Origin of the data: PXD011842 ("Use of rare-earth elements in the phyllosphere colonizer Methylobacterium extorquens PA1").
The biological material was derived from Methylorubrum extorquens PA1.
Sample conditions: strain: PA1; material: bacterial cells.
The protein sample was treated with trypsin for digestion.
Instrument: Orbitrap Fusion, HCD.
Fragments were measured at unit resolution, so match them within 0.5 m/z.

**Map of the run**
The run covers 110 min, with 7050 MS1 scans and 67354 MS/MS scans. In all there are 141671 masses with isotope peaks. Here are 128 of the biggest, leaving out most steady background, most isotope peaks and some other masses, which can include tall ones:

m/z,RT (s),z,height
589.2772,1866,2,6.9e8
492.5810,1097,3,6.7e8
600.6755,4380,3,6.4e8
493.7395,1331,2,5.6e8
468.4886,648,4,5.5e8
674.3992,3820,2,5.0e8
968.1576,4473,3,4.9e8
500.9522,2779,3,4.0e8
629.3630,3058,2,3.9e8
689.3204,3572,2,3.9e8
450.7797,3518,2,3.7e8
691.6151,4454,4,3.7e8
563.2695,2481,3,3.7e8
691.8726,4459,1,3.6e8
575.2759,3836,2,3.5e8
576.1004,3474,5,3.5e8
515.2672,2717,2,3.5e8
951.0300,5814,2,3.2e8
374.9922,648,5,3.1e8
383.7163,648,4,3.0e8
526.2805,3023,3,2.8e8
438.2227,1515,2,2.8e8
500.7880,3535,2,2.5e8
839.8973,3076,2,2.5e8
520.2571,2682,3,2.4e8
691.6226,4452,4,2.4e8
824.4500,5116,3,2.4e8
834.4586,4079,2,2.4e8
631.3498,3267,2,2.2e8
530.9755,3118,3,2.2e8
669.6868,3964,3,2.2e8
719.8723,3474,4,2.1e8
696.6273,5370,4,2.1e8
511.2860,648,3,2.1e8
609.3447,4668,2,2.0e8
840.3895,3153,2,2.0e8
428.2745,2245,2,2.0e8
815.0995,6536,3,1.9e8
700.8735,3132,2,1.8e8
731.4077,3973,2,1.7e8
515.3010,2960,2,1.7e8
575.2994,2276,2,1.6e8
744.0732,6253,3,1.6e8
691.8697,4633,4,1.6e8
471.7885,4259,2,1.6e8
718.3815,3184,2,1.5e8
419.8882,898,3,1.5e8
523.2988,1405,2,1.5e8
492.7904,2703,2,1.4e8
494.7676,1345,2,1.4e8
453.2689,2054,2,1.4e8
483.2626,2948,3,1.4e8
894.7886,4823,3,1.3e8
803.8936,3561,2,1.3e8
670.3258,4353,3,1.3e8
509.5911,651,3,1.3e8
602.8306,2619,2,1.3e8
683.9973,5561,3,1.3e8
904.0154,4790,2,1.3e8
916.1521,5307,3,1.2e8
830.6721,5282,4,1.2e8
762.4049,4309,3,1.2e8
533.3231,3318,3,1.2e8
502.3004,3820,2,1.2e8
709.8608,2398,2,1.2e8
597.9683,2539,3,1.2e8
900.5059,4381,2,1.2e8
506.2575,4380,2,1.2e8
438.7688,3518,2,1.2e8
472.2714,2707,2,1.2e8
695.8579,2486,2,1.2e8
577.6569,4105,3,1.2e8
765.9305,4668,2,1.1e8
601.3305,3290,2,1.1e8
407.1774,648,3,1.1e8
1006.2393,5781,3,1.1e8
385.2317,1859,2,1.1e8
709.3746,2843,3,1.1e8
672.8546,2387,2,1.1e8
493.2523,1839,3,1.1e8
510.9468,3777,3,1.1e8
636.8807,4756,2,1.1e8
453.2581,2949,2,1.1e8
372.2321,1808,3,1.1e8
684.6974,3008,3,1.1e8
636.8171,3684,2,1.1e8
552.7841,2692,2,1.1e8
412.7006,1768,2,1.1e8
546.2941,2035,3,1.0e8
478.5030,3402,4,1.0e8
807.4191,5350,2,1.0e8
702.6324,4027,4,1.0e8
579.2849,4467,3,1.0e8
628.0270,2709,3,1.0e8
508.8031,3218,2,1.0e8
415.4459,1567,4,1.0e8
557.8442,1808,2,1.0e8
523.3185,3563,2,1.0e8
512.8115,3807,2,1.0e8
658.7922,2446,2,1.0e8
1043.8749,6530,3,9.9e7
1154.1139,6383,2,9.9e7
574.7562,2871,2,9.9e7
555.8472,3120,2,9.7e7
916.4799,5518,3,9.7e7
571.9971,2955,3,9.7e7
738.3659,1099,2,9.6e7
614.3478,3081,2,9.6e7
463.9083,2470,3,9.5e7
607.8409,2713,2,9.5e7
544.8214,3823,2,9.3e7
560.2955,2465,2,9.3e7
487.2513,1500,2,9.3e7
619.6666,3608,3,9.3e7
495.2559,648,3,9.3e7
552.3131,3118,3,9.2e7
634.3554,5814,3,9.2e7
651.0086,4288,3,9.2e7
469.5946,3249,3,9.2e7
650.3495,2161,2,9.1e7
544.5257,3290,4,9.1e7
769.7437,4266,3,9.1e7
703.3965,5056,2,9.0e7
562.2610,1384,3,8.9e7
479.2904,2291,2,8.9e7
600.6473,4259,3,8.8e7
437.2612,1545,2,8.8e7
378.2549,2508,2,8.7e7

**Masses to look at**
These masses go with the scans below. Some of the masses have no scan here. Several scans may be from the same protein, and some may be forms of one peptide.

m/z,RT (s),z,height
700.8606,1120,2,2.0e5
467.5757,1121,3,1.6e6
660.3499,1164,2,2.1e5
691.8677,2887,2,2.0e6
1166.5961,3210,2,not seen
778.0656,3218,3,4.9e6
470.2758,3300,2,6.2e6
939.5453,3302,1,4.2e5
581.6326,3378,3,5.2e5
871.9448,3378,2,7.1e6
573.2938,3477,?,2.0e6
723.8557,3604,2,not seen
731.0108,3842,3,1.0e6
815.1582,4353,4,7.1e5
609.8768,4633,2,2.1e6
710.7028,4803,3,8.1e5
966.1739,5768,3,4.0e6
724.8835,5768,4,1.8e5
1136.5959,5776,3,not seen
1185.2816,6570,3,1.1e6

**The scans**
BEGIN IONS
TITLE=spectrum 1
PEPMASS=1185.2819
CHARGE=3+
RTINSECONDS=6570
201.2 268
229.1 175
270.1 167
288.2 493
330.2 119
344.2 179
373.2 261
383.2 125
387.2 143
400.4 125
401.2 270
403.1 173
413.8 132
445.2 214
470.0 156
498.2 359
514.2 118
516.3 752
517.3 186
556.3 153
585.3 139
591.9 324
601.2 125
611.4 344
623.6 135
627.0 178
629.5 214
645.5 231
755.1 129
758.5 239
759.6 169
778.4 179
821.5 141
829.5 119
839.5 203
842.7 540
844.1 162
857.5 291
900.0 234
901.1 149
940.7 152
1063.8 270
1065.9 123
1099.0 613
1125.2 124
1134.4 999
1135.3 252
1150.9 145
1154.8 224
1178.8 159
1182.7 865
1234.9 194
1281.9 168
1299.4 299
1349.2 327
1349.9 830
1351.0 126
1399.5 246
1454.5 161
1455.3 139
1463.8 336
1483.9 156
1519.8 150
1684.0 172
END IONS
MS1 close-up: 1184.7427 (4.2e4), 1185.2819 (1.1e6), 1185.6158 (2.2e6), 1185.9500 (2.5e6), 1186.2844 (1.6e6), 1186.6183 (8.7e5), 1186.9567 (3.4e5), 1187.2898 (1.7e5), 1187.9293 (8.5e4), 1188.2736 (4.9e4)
Labelled peaks: 387.2 y3, 778.4 y6, 1182.7 y10, 591.9 y10++, 1281.9 y11, 1483.9 y13, 1099.0 y21++, 1134.4 y22++, 1349.2 y26++, 1519.8 y29++, 288.2 b3, 401.2 b4, 201.2 b4++, 516.3 b5, 629.5 b6, 758.5 b7, 857.5 b8, 1125.2 y22-H2O++, 1454.5 y28-H2O++, 270.1 b3-H2O, 383.2 b4-H2O, 498.2 b5-H2O, 611.4 b6-H2O, 839.5 b8-H2O, 829.5 a8, 517.3 b5 isotope
Candidate peptides: {"ATDLDIEVTETVAADVLDAGATTVPAHVIYDIVR": 0.90}
Source protein: Beta sliding clamp (BK022_04225, A0A1S1P3S5, Methylorubrum extorquens)

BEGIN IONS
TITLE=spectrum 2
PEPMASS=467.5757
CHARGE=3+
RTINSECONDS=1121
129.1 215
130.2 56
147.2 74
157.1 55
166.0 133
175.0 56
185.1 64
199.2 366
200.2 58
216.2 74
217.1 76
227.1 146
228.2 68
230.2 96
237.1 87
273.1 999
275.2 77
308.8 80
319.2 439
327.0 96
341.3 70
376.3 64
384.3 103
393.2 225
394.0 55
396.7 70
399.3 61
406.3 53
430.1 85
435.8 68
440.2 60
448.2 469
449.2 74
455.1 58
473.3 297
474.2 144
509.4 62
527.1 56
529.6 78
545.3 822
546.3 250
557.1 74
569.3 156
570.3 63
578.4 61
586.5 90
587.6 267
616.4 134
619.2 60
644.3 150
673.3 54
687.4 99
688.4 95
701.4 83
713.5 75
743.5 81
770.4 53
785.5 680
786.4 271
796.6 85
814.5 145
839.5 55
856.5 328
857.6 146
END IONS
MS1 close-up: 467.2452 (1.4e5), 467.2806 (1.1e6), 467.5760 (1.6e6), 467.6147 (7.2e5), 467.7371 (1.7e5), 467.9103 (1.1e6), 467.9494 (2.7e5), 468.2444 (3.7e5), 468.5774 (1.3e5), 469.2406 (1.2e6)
Labelled peaks: 319.2 y3, 448.2 y4, 545.3 y5, 273.1 y5++, 616.4 y6, 308.8 y6++, 644.3 y12++, 185.1 b2, 341.3 b3, 569.3 b5, 785.5 b7, 393.2 b7++, 856.5 b8, 327.0 b6-H2O++, 384.3 b7-H2O++, 449.2 y4 isotope, 546.3 y5 isotope, 786.4 b7 isotope, 857.6 b8 isotope
Candidate peptides: {"LARVETDAPEGSR": 0.99}
Source protein: Beta sliding clamp (BK022_04225, A0A1S1P3S5, Methylorubrum extorquens)

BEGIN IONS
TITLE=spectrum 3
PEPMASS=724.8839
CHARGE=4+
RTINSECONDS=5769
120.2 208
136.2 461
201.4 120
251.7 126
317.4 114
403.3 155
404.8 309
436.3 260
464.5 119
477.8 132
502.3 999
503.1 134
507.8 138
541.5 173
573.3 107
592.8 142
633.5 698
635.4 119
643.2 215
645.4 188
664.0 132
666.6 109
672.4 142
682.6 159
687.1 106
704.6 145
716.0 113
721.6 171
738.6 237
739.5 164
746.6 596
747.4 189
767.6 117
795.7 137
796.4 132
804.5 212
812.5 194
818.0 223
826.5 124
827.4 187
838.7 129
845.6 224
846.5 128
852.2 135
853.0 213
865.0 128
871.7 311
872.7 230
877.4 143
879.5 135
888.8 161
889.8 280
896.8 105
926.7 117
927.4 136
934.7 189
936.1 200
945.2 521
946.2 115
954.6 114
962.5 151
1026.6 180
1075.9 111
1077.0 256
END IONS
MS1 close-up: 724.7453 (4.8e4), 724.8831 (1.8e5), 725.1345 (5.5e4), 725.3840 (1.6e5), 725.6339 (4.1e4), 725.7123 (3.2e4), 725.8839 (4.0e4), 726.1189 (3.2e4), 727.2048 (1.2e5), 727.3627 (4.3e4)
Labelled peaks: 502.3 y4, 633.5 y5, 317.4 y5++, 746.6 y6, 845.6 y7, 541.5 b6, 804.5 b16++, 853.0 b17++, 888.8 b18++, 945.2 b19++, 1026.6 b20++, 436.3 b5-H2O, 795.7 b16-H2O++, 136.2 immonium Y, 503.1 y4 isotope, 747.4 y6 isotope, 846.5 y7 isotope
Candidate peptides: {"LADPGSPTLIQDRDGAPALYVLMPMRV": 0.99}
Source protein: Beta sliding clamp (BK022_04225, A0A1S1P3S5, Methylorubrum extorquens)

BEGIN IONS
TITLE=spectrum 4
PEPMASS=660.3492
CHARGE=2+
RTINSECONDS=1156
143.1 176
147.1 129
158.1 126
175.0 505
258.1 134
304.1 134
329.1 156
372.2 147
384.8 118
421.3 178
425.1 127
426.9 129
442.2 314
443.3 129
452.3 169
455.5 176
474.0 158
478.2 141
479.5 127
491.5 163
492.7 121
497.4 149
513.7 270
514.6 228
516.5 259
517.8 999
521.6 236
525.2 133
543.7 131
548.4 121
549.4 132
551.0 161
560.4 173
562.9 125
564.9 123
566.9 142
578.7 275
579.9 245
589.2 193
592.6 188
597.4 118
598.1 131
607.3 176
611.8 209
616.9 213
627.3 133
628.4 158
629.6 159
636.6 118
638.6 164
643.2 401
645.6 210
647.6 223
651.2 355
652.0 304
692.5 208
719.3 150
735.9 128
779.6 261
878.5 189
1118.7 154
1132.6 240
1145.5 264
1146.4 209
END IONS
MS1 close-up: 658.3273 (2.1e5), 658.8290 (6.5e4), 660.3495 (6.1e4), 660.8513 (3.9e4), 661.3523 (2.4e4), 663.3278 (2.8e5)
Labelled peaks: 175.0 y1, 304.1 y2, 478.2 y4, 692.5 y6, 878.5 y8, 517.8 y9++, 442.2 b4, 628.4 b6, 1145.5 b11, 158.1 y1-NH3, 1132.6 y10-NH3, 425.1 b4-NH3, 143.1 a2, 258.1 a3, 651.2 p-H2O++, 443.3 b4 isotope, 1146.4 b11 isotope
Candidate peptides: {"AVDRVSTISSER": 0.99}
Source protein: Beta sliding clamp (BK022_04225, A0A1S1P3S5, Methylorubrum extorquens)

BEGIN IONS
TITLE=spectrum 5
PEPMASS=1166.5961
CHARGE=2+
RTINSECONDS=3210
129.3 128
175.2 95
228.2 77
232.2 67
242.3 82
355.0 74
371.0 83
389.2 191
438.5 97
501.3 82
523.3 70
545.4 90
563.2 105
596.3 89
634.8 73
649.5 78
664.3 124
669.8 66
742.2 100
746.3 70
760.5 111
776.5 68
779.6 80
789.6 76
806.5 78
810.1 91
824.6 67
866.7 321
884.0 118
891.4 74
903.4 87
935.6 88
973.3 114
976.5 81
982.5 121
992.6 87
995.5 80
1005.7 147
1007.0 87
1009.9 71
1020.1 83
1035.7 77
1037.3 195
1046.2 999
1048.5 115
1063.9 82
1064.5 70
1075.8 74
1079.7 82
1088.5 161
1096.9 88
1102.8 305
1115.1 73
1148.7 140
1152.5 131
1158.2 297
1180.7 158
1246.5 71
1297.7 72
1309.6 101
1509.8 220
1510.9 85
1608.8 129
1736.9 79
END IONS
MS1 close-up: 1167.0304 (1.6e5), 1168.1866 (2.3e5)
Labelled peaks: 175.2 y1, 389.2 y3, 935.6 y8, 992.6 y9, 1180.7 y11, 1309.6 y12, 1608.8 y15, 1736.9 y16, 1046.2 y20++, 1102.8 y21++, 242.3 b2, 596.3 b6, 1152.5 b11, 746.3 y14-H2O++, 1005.7 b10-H2O, 995.5 a10, 1079.7 y10 or b21++, 1509.8 y14 or b15-NH3
Candidate peptides: {"KLPEGAQVSLETSGETGQMTIR": 0.99}
Source protein: Beta sliding clamp (BK022_04225, A0A1S1P3S5, Methylorubrum extorquens)

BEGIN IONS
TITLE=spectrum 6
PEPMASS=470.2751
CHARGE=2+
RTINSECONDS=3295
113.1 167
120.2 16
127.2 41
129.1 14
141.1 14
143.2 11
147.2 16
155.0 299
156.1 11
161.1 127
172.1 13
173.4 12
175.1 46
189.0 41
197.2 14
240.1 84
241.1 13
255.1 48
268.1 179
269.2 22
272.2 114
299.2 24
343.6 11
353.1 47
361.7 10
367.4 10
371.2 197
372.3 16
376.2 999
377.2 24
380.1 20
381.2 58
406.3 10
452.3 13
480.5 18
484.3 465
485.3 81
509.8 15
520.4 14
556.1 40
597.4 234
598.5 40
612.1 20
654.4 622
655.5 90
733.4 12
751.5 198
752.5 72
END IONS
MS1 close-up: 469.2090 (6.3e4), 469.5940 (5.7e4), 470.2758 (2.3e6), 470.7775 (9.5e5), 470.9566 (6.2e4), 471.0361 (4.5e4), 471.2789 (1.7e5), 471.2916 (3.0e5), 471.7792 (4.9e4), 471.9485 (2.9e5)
Labelled peaks: 175.1 y1, 272.2 y2, 371.2 y3, 484.3 y4, 597.4 y5, 299.2 y5++, 654.4 y6, 751.5 y7, 376.2 y7++, 189.0 b2, 255.1 y2-NH3, 353.1 y3-H2O, 268.1 b3-H2O, 161.1 a2, 372.3 y3 isotope, 485.3 y4 isotope, 598.5 y5 isotope, 655.5 y6 isotope, 752.5 y7 isotope
Candidate peptides: {"GMPGIIVPR": 0.99}
Source protein: Beta sliding clamp (BK022_04225, A0A1S1P3S5, Methylorubrum extorquens)

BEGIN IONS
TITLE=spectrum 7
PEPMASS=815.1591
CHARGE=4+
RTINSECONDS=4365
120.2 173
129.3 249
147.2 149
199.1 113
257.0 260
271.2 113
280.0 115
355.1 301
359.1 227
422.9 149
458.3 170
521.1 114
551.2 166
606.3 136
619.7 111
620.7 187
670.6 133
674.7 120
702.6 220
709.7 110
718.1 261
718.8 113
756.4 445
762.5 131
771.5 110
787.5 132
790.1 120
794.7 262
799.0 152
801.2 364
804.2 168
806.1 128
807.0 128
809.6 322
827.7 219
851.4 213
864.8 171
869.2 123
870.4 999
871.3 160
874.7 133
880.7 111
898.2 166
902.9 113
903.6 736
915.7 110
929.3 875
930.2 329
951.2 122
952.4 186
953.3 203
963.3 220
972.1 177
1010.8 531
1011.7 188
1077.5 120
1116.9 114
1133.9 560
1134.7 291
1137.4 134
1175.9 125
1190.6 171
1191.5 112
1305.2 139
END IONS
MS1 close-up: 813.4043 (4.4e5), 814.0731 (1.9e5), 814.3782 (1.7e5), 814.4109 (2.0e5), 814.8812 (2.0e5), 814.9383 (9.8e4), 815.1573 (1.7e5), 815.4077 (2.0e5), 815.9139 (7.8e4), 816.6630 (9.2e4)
Labelled peaks: none made
Candidate peptides: no peptide assigned

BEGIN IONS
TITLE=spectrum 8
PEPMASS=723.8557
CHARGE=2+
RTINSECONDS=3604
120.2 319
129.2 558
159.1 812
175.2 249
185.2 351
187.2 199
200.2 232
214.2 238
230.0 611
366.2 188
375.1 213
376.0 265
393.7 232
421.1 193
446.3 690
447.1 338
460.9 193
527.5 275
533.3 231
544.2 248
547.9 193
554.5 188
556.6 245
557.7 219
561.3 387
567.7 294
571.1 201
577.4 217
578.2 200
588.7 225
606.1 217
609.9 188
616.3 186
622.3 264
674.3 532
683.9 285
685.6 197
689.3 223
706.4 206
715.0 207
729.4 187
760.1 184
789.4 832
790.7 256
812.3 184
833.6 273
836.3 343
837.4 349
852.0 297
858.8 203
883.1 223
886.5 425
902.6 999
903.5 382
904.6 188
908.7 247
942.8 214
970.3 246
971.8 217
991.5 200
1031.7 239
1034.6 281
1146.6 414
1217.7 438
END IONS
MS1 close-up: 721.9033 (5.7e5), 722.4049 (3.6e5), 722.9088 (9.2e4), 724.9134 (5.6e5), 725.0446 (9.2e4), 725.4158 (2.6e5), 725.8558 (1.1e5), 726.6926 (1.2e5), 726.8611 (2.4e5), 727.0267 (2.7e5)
Labelled peaks: 175.2 y1, 446.3 y4, 561.3 y5, 674.3 y6, 789.4 y7, 902.6 y8, 1031.7 y9, 1146.6 y10, 1217.7 y11, 159.1 b2, 230.0 b3, 886.5 b9, 715.0 p-H2O++, 903.5 y8 isotope
Candidate peptides: {"TGAADELDLDGTIR": 0.99}
Source protein: VWA domain-containing protein (KEC54_25665, A0AAX3WGE4, Methylorubrum extorquens)

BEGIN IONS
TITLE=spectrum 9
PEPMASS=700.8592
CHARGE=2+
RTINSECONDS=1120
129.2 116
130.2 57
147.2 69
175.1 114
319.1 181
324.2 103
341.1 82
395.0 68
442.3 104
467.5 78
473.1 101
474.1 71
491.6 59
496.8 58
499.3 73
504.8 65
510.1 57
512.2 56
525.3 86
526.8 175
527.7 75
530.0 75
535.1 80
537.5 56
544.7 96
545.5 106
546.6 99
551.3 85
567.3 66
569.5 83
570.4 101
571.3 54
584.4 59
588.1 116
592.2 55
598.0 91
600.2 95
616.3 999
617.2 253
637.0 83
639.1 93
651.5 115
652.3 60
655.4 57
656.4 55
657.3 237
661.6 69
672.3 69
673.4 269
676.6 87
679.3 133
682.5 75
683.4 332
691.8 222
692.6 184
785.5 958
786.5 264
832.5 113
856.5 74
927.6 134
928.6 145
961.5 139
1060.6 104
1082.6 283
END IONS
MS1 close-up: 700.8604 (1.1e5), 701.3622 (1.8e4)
Same neutral mass as scan 2, at another charge and at about the same time. Shared peaks include scan 2's b3, b5, b7, b8, y3, y5 and y6.
Labelled peaks: 175.1 y1, 319.1 y3, 545.5 y5, 616.3 y6, 832.5 y8, 961.5 y9, 1060.6 y10, 341.1 b3, 569.5 b5, 785.5 b7, 856.5 b8, 1082.6 b10, 570.4 b11++, 324.2 b3-NH3, 551.3 b5-H2O, 691.8 p-H2O++, 617.2 y6 isotope, 786.5 b7 isotope
Candidate peptides: {"LARVETDAPEGSR": 0.99}
Source protein: Beta sliding clamp (BK022_04225, A0A1S1P3S5, Methylorubrum extorquens)

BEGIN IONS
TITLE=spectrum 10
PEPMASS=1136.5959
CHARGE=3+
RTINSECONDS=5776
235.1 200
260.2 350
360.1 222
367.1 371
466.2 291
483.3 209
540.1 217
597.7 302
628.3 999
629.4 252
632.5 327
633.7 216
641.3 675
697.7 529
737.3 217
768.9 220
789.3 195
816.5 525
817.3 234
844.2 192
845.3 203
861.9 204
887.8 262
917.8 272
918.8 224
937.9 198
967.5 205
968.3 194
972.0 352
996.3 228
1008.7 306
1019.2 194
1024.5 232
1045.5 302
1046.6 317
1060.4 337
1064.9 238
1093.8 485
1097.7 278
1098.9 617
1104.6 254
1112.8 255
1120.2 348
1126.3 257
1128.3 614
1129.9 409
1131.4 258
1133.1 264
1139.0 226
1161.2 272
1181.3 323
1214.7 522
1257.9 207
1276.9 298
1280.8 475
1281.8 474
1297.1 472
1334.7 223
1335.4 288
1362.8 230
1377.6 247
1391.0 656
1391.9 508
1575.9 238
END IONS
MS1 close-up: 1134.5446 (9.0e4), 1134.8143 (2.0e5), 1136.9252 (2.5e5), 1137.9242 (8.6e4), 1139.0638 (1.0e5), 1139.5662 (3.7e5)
Labelled peaks: 260.2 y2, 628.3 y6, 1046.6 y10, 1280.8 y12, 697.7 y13++, 861.9 y17++, 1097.7 y21++, 1297.1 y25++, 632.5 b6, 816.5 b8, 1214.7 b12, 844.2 b16++, 1064.9 b21++, 1391.0 b27++, 1024.5 b10-H2O or y20++, 629.4 y6 isotope, 817.3 b8 isotope, 1281.8 y12 isotope
Candidate peptides: {"SRFALGALPEGDFPDLAAGELPHSFAIPAAELK": 0.90}
Source protein: Beta sliding clamp (BK022_04225, A0A1S1P3S5, Methylorubrum extorquens)

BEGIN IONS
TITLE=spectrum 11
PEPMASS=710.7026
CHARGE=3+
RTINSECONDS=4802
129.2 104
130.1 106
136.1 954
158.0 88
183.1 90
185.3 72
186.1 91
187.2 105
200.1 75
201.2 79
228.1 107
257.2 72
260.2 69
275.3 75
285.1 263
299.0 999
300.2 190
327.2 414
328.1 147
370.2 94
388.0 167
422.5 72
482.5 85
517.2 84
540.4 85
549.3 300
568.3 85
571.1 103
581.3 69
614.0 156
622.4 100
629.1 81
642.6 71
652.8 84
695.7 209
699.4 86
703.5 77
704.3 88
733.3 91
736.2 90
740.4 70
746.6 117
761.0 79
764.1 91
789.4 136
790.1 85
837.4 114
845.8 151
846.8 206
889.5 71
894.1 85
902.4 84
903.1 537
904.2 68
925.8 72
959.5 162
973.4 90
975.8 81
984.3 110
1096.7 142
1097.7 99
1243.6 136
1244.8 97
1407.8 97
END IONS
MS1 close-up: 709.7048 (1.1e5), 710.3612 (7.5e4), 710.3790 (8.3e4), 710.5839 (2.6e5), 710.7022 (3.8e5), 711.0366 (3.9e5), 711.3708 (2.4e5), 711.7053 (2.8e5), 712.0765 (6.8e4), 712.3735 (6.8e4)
Labelled peaks: 260.2 y2, 388.0 y4, 517.2 y5, 959.5 y9, 1096.7 y10, 1243.6 y11, 622.4 y11++, 704.3 y12++, 789.4 y14++, 845.8 y15++, 902.4 y16++, 984.3 y17++, 327.2 b2, 129.2 y1-H2O, 130.1 y1-NH3, 370.2 y4-H2O, 299.0 a2, 136.1 immonium Y, 1097.7 y10 isotope, 1244.8 y11 isotope
Candidate peptides: {"YYLNGIYFHTLEVEGALK": 0.98}
Source protein: Beta sliding clamp (BK022_04225, A0A1S1P3S5, Methylorubrum extorquens)

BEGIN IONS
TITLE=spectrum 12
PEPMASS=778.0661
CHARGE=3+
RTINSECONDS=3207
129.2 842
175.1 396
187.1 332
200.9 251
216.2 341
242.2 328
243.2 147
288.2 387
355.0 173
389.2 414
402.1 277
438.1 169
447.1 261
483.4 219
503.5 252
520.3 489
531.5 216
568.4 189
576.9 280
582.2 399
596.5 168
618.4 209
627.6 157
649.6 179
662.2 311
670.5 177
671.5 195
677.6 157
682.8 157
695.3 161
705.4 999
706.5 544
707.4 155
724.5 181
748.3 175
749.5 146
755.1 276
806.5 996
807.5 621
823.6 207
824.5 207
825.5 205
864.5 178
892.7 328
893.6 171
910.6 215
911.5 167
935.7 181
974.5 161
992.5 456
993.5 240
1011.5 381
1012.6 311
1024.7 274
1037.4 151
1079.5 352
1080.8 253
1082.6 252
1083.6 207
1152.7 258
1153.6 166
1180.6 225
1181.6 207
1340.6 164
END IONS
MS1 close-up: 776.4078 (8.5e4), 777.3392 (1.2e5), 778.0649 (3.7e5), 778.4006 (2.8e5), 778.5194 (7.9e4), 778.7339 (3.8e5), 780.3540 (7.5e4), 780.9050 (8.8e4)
The same neutral mass as scan 5, at another charge and at about the same time. Recurring here: scan 5's b2, b11, y1, y3, y9 and y11.
Labelled peaks: 175.1 y1, 288.2 y2, 389.2 y3, 520.3 y4, 705.4 y6, 806.5 y7, 992.5 y9, 1079.5 y10, 1180.6 y11, 242.2 b2, 724.5 b7, 823.6 b8, 910.6 b9, 1152.7 b11, 576.9 b11++, 627.6 b12++, 1340.6 b13, 974.5 y9-H2O, 618.4 b12-H2O++, 755.1 b15-H2O++ or y14++, 706.5 y6 isotope, 807.5 y7 isotope, 993.5 y9 isotope, 1153.6 b11 isotope, 1181.6 y11 isotope
Candidate peptides: {"KLPEGAQVSLETSGETGQMTIR": 0.99}
Source protein: Beta sliding clamp (BK022_04225, A0A1S1P3S5, Methylorubrum extorquens)

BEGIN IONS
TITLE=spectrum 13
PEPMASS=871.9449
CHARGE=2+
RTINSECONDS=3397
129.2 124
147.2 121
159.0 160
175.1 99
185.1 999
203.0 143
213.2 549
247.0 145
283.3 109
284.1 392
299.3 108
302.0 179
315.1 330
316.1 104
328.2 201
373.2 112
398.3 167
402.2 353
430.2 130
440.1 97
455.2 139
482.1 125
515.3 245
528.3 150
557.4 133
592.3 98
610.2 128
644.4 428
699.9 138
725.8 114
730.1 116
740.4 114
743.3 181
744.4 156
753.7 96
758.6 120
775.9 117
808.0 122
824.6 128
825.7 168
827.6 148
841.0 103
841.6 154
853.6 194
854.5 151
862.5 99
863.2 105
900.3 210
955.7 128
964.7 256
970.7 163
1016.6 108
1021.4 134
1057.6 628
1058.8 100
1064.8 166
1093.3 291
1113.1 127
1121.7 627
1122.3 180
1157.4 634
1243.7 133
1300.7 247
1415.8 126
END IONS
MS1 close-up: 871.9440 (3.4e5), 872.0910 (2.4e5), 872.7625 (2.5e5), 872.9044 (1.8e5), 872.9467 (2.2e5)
Labelled peaks: 147.2 y1, 315.1 y3, 402.2 y4, 515.3 y5, 644.4 y6, 743.3 y7, 970.7 y9, 1057.6 y10, 1243.7 y12, 1300.7 y13, 1415.8 y14, 213.2 b2, 328.2 b3, 557.4 b6, 129.2 y1-H2O, 185.1 a2, 863.2 p-H2O++
Candidate peptides: {"LVDDGGESVQVELSPAK": 0.99}
Source protein: Beta sliding clamp (BK022_04225, A0A1S1P3S5, Methylorubrum extorquens)

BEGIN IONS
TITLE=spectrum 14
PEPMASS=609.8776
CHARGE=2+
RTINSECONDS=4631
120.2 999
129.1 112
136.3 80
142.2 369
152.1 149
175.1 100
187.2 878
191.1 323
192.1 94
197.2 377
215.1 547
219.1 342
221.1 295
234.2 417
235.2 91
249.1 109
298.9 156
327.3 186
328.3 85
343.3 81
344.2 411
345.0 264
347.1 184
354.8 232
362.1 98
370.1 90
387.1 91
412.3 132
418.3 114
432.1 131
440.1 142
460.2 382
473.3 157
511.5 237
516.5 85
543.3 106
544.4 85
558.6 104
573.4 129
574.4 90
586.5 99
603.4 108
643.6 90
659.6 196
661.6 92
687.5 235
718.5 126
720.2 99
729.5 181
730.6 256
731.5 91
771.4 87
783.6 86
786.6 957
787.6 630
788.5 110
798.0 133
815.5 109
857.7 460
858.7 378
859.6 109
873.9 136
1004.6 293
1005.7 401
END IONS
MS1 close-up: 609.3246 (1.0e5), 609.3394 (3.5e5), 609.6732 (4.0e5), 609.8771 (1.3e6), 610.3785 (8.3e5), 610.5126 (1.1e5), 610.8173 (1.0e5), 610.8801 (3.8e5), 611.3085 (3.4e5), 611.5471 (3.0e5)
Labelled peaks: 234.2 y2, 347.1 y3, 460.2 y4, 573.4 y5, 729.5 y7, 786.6 y8, 857.7 y9, 1004.6 y10, 215.1 b2, 362.1 b3, 129.1 y1-H2O, 197.2 b2-H2O, 344.2 b3-H2O, 187.2 a2, 120.2 immonium F, 787.6 y8 isotope
Candidate peptides: {"LTFAGGVILISK": 0.99}
Source protein: Beta sliding clamp (BK022_04225, A0A1S1P3S5, Methylorubrum extorquens)

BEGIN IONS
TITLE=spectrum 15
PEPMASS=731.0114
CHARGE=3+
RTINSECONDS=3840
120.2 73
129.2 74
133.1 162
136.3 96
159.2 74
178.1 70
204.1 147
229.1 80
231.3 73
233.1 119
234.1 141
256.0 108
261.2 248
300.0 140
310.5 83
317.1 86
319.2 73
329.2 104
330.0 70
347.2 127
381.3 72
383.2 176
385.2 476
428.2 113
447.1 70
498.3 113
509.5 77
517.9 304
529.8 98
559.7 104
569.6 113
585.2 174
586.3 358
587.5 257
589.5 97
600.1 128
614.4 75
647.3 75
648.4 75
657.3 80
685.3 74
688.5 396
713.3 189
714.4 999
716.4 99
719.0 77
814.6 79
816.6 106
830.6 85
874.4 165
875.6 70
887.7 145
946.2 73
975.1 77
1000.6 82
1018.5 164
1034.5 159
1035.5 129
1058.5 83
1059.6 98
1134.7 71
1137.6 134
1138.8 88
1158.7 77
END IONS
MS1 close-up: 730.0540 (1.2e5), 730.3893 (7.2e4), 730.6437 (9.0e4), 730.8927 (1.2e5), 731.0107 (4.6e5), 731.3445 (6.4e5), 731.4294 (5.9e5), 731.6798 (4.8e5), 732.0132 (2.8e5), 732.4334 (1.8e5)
Labelled peaks: 204.1 y2, 319.2 y3, 586.3 y6, 657.3 y7, 714.4 y8, 874.4 y9, 1034.5 y10, 517.9 y10++, 816.6 y16++, 261.2 b2, 1058.5 b10, 529.8 b10++, 129.2 y1-H2O, 233.1 a2, 716.4 a7, 329.2 y7++ or b6++, 875.6 y9 isotope, 1035.5 y10 isotope
Candidate peptides: {"FIIGEPSDQAVC(+57.02)C(+57.02)GAPVADGK": 0.99}
Source protein: GcrA cell cycle regulator (BK022_05830, A0A1S1PBN2, Methylorubrum extorquens)

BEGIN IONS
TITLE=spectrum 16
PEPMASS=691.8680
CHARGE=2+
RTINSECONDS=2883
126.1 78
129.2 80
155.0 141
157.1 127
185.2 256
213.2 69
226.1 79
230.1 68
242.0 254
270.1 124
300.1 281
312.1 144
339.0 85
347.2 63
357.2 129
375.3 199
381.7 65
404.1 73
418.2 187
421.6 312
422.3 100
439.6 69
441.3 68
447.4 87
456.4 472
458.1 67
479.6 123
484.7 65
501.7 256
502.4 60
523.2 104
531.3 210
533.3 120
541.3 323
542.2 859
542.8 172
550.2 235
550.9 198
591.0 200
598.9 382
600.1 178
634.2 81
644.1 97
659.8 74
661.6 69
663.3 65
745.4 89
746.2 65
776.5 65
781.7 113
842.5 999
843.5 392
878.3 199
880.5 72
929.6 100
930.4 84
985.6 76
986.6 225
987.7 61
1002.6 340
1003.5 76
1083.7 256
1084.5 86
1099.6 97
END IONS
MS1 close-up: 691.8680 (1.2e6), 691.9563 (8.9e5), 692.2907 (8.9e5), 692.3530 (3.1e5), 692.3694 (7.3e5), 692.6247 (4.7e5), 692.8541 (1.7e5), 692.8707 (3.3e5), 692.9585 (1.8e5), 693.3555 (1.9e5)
Labelled peaks: 418.2 y3, 531.3 y4, 745.4 y6, 842.5 y7, 421.6 y7++, 929.6 y8, 986.6 y9, 1083.7 y10, 542.2 y10++, 185.2 b2, 300.1 b3, 541.3 b6, 456.4 y8-H2O++, 591.0 y11-H2O++, 523.2 b6-H2O, 157.1 a2 or y1-H2O, 843.5 y7 isotope, 987.7 y9 isotope, 1084.5 y10 isotope
Candidate peptides: {"LADPGSPTLIQDR": 0.99}
Source protein: Beta sliding clamp (BK022_04225, A0A1S1P3S5, Methylorubrum extorquens)

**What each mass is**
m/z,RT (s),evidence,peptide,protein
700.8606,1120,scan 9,LARVETDAPEGSR,Beta sliding clamp (A0A1S1P3S5)
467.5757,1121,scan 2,LARVETDAPEGSR,Beta sliding clamp (A0A1S1P3S5)
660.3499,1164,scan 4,AVDRVSTISSER,Beta sliding clamp (A0A1S1P3S5)
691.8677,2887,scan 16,LADPGSPTLIQDR,Beta sliding clamp (A0A1S1P3S5)
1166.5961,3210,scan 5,KLPEGAQVSLETSGETGQMTIR,Beta sliding clamp (A0A1S1P3S5)
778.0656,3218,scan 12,KLPEGAQVSLETSGETGQMTIR,Beta sliding clamp (A0A1S1P3S5)
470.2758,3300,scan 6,GMPGIIVPR,Beta sliding clamp (A0A1S1P3S5)
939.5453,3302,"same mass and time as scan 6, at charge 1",GMPGIIVPR,Beta sliding clamp (A0A1S1P3S5)
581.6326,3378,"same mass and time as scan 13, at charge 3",LVDDGGESVQVELSPAK,Beta sliding clamp (A0A1S1P3S5)
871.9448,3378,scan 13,LVDDGGESVQVELSPAK,Beta sliding clamp (A0A1S1P3S5)
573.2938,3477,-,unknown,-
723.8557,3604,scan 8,TGAADELDLDGTIR,VWA domain-containing protein (A0AAX3WGE4)
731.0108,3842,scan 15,FIIGEPSDQAVC(+57.02)C(+57.02)GAPVADGK,GcrA cell cycle regulator (A0A1S1PBN2)
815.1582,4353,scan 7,unknown,-
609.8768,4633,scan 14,LTFAGGVILISK,Beta sliding clamp (A0A1S1P3S5)
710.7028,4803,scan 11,YYLNGIYFHTLEVEGALK,Beta sliding clamp (A0A1S1P3S5)
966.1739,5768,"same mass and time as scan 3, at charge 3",LADPGSPTLIQDRDGAPALYVLMPMRV,Beta sliding clamp (A0A1S1P3S5)
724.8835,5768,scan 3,LADPGSPTLIQDRDGAPALYVLMPMRV,Beta sliding clamp (A0A1S1P3S5)
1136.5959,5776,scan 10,SRFALGALPEGDFPDLAAGELPHSFAIPAAELK,Beta sliding clamp (A0A1S1P3S5)
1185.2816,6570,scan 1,ATDLDIEVTETVAADVLDAGATTVPAHVIYDIVR,Beta sliding clamp (A0A1S1P3S5)

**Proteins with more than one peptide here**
- Scans 1, 2, 3, 4, 5, 6, 9, 10, 11, 12, 13, 14 and 16: 11 peptides of Beta sliding clamp (BK022_04225, A0A1S1P3S5, Methylorubrum extorquens). These scans cover residues 46-101, 105-137, 154-171, 182-203, 212-228, 231-242, 273-284 and 347-373 of its 373 residues.